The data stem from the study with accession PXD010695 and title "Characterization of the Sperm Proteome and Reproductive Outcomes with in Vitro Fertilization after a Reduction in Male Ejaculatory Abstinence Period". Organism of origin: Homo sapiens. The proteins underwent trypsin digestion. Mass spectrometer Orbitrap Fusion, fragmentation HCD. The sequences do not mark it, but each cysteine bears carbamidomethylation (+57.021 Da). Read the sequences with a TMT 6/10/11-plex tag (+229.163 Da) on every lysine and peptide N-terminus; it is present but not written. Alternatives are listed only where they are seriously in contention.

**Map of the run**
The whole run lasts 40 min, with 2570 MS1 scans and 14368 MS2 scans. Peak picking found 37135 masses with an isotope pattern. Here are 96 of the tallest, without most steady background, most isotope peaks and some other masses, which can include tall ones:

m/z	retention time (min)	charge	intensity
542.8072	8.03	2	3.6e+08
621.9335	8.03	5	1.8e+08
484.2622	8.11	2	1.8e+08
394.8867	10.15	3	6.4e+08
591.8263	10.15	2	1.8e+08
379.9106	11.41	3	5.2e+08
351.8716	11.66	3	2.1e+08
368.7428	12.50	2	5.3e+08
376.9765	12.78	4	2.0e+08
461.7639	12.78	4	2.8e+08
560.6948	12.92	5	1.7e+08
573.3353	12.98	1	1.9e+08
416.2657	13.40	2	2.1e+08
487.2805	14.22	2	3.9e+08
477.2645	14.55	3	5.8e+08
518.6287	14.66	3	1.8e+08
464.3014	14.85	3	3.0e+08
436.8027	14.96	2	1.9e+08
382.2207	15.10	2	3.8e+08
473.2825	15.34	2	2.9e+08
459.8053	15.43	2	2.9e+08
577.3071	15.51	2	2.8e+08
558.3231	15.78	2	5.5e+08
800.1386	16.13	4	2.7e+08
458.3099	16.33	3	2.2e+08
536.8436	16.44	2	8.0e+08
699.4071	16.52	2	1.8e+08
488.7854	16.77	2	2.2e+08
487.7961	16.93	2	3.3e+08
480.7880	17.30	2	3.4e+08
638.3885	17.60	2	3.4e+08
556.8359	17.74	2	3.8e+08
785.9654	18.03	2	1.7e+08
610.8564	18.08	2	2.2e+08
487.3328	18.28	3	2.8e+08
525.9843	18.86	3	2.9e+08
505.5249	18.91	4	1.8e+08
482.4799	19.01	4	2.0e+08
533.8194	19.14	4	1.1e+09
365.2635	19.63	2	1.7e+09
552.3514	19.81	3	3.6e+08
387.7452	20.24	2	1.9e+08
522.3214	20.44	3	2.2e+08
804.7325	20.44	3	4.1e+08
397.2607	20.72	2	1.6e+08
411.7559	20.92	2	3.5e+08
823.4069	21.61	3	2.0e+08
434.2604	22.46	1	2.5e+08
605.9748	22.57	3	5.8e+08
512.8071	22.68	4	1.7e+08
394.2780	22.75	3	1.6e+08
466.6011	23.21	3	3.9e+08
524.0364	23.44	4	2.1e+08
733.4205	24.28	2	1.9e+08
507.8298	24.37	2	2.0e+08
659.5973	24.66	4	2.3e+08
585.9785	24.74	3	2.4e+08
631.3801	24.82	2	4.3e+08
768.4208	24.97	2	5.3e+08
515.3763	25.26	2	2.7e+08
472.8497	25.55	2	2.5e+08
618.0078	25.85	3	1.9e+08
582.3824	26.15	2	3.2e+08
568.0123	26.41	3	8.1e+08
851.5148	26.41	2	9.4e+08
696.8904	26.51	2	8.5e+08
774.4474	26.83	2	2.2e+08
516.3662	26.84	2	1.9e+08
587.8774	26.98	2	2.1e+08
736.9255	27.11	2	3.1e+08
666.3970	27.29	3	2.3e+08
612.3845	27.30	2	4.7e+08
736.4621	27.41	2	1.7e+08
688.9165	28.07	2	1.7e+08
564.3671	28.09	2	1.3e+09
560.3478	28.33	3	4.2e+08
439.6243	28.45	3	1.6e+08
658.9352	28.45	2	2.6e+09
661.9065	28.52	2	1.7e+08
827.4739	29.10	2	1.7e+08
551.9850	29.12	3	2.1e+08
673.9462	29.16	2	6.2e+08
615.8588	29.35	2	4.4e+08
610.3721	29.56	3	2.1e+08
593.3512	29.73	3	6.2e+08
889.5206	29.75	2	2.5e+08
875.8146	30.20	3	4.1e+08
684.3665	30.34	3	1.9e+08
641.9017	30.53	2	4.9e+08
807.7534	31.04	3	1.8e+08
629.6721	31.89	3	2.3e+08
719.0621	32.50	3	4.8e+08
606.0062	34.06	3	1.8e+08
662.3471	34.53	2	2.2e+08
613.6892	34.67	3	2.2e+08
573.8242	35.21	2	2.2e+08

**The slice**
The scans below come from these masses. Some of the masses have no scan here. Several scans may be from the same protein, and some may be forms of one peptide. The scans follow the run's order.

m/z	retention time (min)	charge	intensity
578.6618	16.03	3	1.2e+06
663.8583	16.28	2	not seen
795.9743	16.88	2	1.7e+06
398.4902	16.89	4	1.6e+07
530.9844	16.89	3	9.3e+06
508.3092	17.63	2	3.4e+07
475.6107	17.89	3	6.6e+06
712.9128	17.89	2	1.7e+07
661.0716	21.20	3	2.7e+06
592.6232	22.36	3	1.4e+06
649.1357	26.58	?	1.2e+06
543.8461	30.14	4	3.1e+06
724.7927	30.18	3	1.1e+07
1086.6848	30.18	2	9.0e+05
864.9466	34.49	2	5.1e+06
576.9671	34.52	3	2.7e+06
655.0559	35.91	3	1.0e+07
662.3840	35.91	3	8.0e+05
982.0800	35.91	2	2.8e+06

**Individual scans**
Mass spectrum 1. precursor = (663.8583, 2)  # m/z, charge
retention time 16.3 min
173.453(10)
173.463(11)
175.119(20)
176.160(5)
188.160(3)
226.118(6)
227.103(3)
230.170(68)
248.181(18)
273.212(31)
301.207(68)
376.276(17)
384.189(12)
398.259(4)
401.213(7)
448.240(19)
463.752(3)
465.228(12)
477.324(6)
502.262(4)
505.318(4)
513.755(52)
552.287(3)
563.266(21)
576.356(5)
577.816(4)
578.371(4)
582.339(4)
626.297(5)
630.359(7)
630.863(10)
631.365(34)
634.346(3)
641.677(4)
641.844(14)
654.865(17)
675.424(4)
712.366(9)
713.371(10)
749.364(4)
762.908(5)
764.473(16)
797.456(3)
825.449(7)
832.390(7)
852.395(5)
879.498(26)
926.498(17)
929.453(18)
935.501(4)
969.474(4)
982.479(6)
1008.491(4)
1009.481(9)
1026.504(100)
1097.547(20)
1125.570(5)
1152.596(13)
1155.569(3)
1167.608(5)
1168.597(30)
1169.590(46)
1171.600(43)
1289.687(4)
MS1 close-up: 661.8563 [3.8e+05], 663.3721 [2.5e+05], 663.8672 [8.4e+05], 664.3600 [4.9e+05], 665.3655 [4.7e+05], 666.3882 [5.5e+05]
Call: APPGCLTPER [firm]
Peak annotations:
- y1, 175.119
- y3, 401.213
- y4, 502.262
- y8, 929.453
- y8 2+, 465.228
- y9, 1026.504
- y9 2+, 513.755
- b1, 301.207
- b2, 398.259
- b5, 712.366
- b6, 825.449
- b7, 926.498
- b9, 1152.596
- y3-NH3, 384.189
- y9-H2O, 1008.491
- y9-NH3, 1009.481
- a1, 273.212
- a6, 797.456
- internal-PE, 227.103
- internal-PPGCLT, 626.297
- cleaved tag, 230.170

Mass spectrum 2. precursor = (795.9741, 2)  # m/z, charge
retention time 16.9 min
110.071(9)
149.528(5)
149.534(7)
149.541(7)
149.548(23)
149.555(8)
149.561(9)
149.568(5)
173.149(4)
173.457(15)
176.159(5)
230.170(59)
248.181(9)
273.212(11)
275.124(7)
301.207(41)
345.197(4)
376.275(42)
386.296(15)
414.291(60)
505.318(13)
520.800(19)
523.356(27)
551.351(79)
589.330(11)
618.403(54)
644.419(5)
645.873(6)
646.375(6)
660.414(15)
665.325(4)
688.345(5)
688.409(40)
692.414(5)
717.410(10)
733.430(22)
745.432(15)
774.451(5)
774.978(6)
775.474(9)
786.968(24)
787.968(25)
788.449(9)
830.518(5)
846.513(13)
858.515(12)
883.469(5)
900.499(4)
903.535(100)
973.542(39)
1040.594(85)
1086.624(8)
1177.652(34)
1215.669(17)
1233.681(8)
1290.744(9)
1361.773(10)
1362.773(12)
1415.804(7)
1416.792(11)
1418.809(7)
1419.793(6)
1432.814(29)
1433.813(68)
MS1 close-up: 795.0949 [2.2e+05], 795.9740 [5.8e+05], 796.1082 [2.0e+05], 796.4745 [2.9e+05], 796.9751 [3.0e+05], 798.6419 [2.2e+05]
Call: ALHHGIDLEK [firm]
Peak annotations:
- y1, 376.275
- y2, 505.318
- y3, 618.403
- y4, 733.430
- y5, 846.513
- y6, 903.535
- y7, 1040.594
- y7 2+, 520.800
- y8, 1177.652
- y8 2+, 589.330
- y9, 1290.744
- y9 2+, 645.873
- b1, 301.207
- b2, 414.291
- b3, 551.351
- b4, 688.409
- b5, 745.432
- b6, 858.515
- b7, 973.542
- b8, 1086.624
- b9, 1215.669
- a1, 273.212
- a2, 386.296
- a3, 523.356
- a4, 660.414
- a6, 830.518
- prec-H2O 2+, 786.968
- internal-HH, 275.124
- H immonium, 110.071
- cleaved tag, 230.170
- y9 2+ isotope, 646.375

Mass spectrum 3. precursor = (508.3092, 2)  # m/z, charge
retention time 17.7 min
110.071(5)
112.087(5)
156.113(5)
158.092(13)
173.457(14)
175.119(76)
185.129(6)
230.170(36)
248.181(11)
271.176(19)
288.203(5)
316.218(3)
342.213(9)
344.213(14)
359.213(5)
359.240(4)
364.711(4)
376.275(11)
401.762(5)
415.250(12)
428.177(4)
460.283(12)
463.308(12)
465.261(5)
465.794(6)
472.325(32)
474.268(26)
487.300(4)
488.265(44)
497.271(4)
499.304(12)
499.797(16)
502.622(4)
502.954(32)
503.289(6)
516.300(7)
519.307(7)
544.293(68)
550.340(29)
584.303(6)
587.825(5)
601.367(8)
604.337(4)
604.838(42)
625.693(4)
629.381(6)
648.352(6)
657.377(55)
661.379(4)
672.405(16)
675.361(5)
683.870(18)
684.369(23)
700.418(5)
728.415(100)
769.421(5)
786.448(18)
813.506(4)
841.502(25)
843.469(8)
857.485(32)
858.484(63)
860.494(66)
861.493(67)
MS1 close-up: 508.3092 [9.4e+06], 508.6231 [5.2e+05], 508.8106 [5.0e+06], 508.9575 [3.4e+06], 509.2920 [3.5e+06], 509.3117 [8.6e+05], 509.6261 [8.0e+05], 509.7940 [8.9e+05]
Call: NAEIALR [firm]
Peak annotations:
- y1, 175.119
- y2, 288.203
- y3, 359.240
- y4, 472.325
- y5, 601.367
- y6, 672.405
- b1, 344.213
- b2, 415.250
- b3, 544.293
- b4, 657.377
- b5, 728.415
- b6, 841.502
- y1-NH3, 158.092
- y2-NH3, 271.176
- y3-NH3, 342.213
- a1, 316.218
- a3, 516.300
- a4, 629.381
- a5, 700.418
- a6, 813.506
- prec-H2O 2+, 499.304
- prec-NH3 2+, 499.797
- internal-IA, 185.129
- R-NH3 immonium, 112.087
- cleaved tag, 230.170

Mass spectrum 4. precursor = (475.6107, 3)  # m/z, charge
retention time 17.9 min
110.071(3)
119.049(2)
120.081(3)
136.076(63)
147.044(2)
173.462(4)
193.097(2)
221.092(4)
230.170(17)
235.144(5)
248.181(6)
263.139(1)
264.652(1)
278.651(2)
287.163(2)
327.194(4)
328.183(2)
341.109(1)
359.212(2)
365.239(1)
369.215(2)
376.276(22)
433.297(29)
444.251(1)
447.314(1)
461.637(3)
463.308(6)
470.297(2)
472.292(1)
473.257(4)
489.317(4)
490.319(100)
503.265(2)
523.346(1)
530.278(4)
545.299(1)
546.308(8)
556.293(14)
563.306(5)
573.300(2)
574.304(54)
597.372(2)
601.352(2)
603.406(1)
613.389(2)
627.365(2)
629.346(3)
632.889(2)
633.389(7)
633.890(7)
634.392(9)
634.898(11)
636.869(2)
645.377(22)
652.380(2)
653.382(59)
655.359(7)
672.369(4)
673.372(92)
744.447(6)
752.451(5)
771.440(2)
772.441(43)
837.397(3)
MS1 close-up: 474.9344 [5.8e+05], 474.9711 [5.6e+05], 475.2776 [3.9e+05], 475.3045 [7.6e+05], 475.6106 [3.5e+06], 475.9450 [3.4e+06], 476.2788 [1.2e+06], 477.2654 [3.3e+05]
Call: EGGTVVYGGK [firm]
Peak annotations:
- y1, 376.276
- y2, 433.297
- y3, 490.319
- y4, 653.382
- y4 2+, 327.194
- y5, 752.451
- b1, 359.212
- b3, 473.257
- b4, 574.304
- b5, 673.372
- b6, 772.441
- b4-H2O, 556.293
- b5-H2O, 655.359
- a4, 546.308
- a5, 645.377
- a6, 744.447
- internal-YG-CO, 193.097
- internal-YG, 221.092
- internal-VY-CO, 235.144
- internal-VY, 263.139
- Y immonium, 136.076
- cleaved tag, 230.170

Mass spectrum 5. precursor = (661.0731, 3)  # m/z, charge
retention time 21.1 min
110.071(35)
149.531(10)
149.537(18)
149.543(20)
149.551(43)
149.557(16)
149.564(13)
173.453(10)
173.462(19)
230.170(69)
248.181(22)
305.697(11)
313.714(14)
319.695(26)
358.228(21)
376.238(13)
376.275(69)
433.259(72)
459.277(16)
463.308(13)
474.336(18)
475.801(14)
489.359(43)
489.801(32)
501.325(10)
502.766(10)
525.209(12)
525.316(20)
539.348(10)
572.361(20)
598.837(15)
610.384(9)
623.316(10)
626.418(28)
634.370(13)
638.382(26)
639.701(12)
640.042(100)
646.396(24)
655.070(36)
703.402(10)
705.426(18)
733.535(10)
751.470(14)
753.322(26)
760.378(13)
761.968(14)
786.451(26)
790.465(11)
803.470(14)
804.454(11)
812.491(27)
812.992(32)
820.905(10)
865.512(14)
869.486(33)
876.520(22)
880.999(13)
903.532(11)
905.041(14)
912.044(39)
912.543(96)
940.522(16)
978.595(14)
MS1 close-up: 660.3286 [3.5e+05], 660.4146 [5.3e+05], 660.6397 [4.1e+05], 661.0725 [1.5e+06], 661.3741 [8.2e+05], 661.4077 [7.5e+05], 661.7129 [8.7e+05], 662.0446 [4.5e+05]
Call: QTIMTTETLKK [firm]
Peak annotations:
- y1, 376.275
- y2, 733.535
- y4 2+, 474.336
- y8 2+, 705.426
- y9 2+, 761.968
- y10 2+, 812.491
- b1, 358.228
- b2, 459.277
- b3, 572.361
- b4, 703.402
- b5, 804.454
- b10 2+, 803.470
- prec-H2O 3+, 655.070
- cleaved tag, 230.170
- y10 2+ isotope, 812.992

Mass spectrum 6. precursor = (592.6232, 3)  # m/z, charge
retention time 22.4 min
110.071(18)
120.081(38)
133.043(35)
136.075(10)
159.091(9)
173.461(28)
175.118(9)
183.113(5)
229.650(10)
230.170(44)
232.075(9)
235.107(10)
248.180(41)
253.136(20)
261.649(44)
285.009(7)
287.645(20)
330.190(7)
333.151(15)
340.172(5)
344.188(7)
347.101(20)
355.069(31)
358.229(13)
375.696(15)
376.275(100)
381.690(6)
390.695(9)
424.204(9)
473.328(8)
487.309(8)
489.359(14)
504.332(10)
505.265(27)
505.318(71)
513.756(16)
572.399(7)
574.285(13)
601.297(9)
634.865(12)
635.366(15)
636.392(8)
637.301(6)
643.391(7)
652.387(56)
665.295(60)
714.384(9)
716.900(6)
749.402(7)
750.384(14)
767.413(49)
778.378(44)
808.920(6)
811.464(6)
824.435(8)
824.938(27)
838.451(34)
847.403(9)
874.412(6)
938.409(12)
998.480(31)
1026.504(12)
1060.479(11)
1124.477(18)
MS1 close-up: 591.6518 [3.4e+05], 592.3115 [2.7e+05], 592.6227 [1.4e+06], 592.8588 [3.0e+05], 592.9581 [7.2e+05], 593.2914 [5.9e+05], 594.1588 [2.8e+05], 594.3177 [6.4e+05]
Call: QM[Oxidation]CICADFEK [firm]
Peak annotations:
- y1, 376.275
- y2, 505.318
- y3, 652.387
- y4, 767.413
- y5, 838.451
- y6, 998.480
- b1, 358.229
- b2, 505.265
- b3, 665.295
- b4, 778.378
- b5, 938.409
- b7, 1124.477
- y2-H2O, 487.309
- y3-NH3, 635.366
- y4-H2O, 749.402
- y4-NH3, 750.384
- y4-NH3 2+, 375.696
- b3-CH4SO, 601.297
- b4-CH4SO, 714.384
- b5-CH4SO, 874.412
- b7-CH4SO, 1060.479
- a3, 637.301
- internal-CA, 232.075
- internal-CAD, 347.101
- F immonium, 120.081
- C(cam) immonium, 133.043
- cleaved tag, 230.170

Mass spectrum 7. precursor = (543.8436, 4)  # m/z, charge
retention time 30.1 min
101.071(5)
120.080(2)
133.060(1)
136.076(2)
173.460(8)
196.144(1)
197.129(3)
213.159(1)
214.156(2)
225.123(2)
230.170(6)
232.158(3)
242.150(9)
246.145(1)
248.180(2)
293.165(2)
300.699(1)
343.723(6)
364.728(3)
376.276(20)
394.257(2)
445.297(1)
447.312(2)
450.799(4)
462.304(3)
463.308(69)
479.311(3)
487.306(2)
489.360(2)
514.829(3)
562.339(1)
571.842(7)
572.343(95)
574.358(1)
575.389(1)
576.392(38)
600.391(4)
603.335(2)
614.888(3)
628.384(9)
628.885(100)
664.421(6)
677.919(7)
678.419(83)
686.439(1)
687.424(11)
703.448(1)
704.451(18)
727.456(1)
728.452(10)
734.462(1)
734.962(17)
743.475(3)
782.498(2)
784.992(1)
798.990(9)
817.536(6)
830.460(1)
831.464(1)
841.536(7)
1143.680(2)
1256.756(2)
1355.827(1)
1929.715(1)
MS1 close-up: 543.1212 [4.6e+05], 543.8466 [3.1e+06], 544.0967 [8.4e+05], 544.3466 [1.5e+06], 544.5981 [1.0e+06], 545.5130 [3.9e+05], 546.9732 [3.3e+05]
Call: AKEIGADLVLQISK [firm]
Peak annotations:
- y1, 376.276
- y2, 463.308
- y2 2+, 232.158
- y3, 576.392
- y4, 704.451
- y5, 817.536
- b3 2+, 394.257
- b4 2+, 450.799
- b5 2+, 479.311
- b6 2+, 514.829
- b7, 1143.680
- b7 2+, 572.343
- b8, 1256.756
- b8 2+, 628.885
- b9, 1355.827
- b9 2+, 678.419
- b10 2+, 734.962
- b11 2+, 798.990
- y2-H2O, 445.297
- y4-H2O, 686.439
- y4-NH3, 687.424
- y4-H2O 2+, 343.723
- internal-LV, 213.159
- internal-LQ-CO, 214.156
- internal-LQ, 242.150
- internal-KE, 487.306
- internal-KEI, 600.391
- Q immonium, 101.071
- cleaved tag, 230.170

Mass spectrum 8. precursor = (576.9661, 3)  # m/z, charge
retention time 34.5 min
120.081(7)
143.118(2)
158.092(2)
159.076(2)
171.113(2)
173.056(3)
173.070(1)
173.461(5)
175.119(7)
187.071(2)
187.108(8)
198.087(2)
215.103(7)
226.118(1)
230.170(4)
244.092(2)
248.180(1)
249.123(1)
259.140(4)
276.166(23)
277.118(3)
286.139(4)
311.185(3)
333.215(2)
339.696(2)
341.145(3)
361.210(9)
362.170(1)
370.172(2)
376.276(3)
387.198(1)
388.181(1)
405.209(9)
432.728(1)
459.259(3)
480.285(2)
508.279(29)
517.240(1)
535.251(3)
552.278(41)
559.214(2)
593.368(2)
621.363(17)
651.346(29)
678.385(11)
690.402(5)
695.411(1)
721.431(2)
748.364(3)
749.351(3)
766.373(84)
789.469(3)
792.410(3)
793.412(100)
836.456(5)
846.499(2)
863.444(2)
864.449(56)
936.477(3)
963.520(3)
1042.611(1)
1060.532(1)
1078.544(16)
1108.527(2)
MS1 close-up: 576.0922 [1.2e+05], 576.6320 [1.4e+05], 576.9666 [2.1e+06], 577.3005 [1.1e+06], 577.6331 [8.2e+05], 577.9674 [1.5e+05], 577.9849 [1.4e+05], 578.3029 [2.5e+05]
Call: MFLGDAVDVFETR [firm]
Peak annotations:
- y1, 175.119
- y2, 276.166
- y3, 405.209
- y4, 552.278
- y5, 651.346
- y6, 766.373
- y8, 936.477
- y10, 1108.527
- b1, 361.210
- b2, 508.279
- b3, 621.363
- b4, 678.385
- b5, 793.412
- b6, 864.449
- b7, 963.520
- b8, 1078.544
- y1-NH3, 158.092
- y2-NH3, 259.140
- y3-H2O, 387.198
- y3-NH3, 388.181
- y4-NH3, 535.251
- y6-H2O, 748.364
- y6-NH3, 749.351
- b8-H2O, 1060.532
- a1, 333.215
- a2, 480.285
- a3, 593.368
- a6, 836.456
- internal-LG-CO, 143.118
- internal-DA-CO, 159.076
- internal-LG, 171.113
- internal-GD, 173.056
- internal-DA, 187.071
- internal-VD-CO, 187.108
- internal-VD, 215.103
- internal-GDA, 244.092
- internal-FE-CO, 249.123
- internal-FE, 277.118
- internal-LGD, 286.139
- internal-DVF, 362.170
- F immonium, 120.081
- cleaved tag, 230.170

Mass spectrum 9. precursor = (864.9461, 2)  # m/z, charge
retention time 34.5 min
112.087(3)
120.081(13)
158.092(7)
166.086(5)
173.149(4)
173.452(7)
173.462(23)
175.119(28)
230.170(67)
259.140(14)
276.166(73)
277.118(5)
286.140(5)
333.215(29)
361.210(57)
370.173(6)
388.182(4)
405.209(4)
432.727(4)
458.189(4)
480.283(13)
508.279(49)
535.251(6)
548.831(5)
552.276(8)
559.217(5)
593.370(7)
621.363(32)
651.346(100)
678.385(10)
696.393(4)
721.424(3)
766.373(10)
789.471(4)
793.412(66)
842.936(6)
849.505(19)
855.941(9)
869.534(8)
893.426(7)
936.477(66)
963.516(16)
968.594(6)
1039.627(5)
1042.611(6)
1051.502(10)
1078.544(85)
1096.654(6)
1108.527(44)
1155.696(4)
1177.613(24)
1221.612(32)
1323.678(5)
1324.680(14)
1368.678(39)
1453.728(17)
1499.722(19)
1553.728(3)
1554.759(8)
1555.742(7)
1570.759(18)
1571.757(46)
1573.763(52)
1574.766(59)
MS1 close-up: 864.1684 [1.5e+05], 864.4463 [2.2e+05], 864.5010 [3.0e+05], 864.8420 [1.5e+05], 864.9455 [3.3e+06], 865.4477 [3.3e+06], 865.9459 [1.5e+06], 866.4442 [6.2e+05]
Same neutral mass as scan 8, at another charge and at about the same time. The peaks in common include scan 8's y1, y2, y3, y4, y5, y6, y8 and y10.
Call: MFLGDAVDVFETR [firm]
Peak annotations:
- y1, 175.119
- y2, 276.166
- y3, 405.209
- y4, 552.276
- y5, 651.346
- y6, 766.373
- y8, 936.477
- y9, 1051.502
- y10, 1108.527
- y11, 1221.612
- y12, 1368.678
- b1, 361.210
- b2, 508.279
- b3, 621.363
- b4, 678.385
- b5, 793.412
- b7, 963.516
- b8, 1078.544
- b9, 1177.613
- b10, 1324.680
- b11, 1453.728
- b12, 1554.759
- y1-NH3, 158.092
- y2-NH3, 259.140
- y3-NH3, 388.182
- y4-NH3, 535.251
- a1, 333.215
- a2, 480.283
- a3, 593.370
- prec-H2O 2+, 855.941
- internal-FE, 277.118
- internal-LGD, 286.140
- R-NH3 immonium, 112.087
- F immonium, 120.081
- cleaved tag, 230.170

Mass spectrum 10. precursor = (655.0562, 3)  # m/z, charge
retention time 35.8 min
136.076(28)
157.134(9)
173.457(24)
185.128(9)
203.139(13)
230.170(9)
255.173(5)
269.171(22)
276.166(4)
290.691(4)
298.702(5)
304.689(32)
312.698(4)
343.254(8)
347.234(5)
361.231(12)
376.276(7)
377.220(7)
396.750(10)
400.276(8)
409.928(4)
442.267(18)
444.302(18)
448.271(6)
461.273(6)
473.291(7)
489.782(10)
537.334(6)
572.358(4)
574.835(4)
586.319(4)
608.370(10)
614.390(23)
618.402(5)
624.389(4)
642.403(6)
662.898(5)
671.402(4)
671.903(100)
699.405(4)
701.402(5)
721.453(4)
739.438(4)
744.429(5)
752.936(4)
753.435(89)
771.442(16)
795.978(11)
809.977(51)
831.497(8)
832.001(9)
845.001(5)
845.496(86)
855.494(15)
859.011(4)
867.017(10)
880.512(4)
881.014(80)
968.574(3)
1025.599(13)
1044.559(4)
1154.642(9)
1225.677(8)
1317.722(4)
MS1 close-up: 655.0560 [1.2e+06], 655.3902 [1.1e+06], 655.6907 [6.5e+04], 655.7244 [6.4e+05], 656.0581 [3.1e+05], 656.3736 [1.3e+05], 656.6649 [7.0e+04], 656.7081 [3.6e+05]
Call: LTPTEVKDYLAAIA [firm]
Peak annotations:
- y2, 203.139
- b1, 343.254
- b2, 444.302
- b4, 642.403
- b5, 771.442
- b7 2+, 614.390
- b8 2+, 671.903
- b9 2+, 753.435
- b10 2+, 809.977
- b11 2+, 845.496
- b12 2+, 881.014
- y2-H2O, 185.128
- b4-H2O, 624.389
- b8-H2O 2+, 662.898
- b9-H2O 2+, 744.429
- internal-KD, 473.291
- internal-VKD, 572.358
- internal-EVKD, 701.402
- Y immonium, 136.076
- cleaved tag, 230.170

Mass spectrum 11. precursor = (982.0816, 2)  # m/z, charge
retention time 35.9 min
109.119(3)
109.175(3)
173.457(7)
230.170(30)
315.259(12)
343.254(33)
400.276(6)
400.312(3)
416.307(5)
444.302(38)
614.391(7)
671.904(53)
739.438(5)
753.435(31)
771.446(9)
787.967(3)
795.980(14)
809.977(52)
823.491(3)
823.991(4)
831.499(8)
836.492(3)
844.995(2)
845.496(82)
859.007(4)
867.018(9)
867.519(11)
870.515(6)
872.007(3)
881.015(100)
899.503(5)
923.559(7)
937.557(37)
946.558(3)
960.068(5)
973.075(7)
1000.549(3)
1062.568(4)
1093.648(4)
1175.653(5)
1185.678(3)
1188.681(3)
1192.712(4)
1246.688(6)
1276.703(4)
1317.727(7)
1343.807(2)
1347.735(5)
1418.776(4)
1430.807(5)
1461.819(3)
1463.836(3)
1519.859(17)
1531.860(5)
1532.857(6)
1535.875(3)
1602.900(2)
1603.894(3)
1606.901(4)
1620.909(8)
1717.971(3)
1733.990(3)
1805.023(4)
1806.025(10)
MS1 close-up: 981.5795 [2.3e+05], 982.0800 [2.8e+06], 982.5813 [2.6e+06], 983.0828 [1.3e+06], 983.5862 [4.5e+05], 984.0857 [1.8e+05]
The same neutral mass as scan 10, in a different charge state and at about the same time. Shared peaks include that scan's b2, b5, b7 2+, b8 2+, b9 2+, b10 2+, b11 2+ and b12 2+.
Call: LTPTEVKDYLAAIA [firm]
Peak annotations:
- y8, 1093.648
- y9, 1192.712
- y12, 1519.859
- y13, 1620.909
- b1, 343.254
- b2, 444.302
- b5, 771.446
- b6, 870.515
- b7 2+, 614.391
- b8 2+, 671.904
- b9 2+, 753.435
- b10 2+, 809.977
- b11 2+, 845.496
- b12 2+, 881.015
- b13 2+, 937.557
- y13-H2O, 1602.900
- y13-NH3, 1603.894
- b11-H2O 2+, 836.492
- b12-H2O 2+, 872.007
- a1, 315.259
- a2, 416.307
- prec-H2O 2+, 973.075
- internal-PTEVKD, 899.503
- cleaved tag, 230.170

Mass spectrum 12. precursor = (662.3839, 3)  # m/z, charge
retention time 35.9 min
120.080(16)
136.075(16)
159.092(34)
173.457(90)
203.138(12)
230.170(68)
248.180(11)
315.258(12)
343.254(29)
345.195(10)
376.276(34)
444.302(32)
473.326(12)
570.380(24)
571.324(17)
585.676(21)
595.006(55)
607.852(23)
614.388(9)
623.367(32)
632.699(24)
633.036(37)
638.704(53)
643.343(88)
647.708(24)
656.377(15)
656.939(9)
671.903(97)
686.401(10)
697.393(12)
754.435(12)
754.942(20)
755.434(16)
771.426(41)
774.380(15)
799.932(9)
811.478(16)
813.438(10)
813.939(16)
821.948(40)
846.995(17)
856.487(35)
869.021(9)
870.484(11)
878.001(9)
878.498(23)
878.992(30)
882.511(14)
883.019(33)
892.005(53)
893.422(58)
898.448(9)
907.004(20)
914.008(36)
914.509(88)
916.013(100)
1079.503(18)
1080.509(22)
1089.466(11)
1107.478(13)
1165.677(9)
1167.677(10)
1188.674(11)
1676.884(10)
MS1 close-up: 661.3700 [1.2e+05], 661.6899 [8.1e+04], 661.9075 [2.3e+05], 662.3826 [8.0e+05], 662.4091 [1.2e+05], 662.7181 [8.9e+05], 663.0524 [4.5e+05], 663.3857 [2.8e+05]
Call: not identified

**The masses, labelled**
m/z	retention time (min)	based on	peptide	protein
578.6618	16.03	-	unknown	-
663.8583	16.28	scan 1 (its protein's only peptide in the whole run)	APPGCLTPER	DGLUCY (rests on one peptide)
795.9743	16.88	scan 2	ALHHGIDLEK	DARS1
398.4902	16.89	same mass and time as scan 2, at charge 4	ALHHGIDLEK	DARS1
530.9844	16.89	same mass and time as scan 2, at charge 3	ALHHGIDLEK	DARS1
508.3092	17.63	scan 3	NAEIALR	NUP58
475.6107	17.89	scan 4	EGGTVVYGGK	ALDH7A1
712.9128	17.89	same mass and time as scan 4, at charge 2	EGGTVVYGGK	ALDH7A1
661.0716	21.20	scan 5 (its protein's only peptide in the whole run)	QTIMTTETLKK	IQCG (rests on one peptide)
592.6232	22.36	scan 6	QM[Oxidation]CICADFEK	DARS1
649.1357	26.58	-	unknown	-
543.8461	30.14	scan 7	AKEIGADLVLQISK	SORD
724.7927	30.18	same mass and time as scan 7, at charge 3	AKEIGADLVLQISK	SORD
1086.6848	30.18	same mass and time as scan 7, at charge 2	AKEIGADLVLQISK	SORD
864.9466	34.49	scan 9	MFLGDAVDVFETR	NUP58
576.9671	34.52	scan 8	MFLGDAVDVFETR	NUP58
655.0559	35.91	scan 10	LTPTEVKDYLAAIA	PSMA2
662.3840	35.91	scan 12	unknown	-
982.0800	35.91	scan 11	LTPTEVKDYLAAIA	PSMA2

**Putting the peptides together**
- Scans 2 and 6: 2 peptides of Aspartate--tRNA ligase, cytoplasmic (DARS1, P14868). These scans cover residues 255-264 and 442-451 of its 501 residues.
- Scans 3, 8 and 9: 2 peptides of Nucleoporin p58/p45 (NUP58, Q9BVL2). These scans cover residues 321-327 and 423-435 of its 599 residues.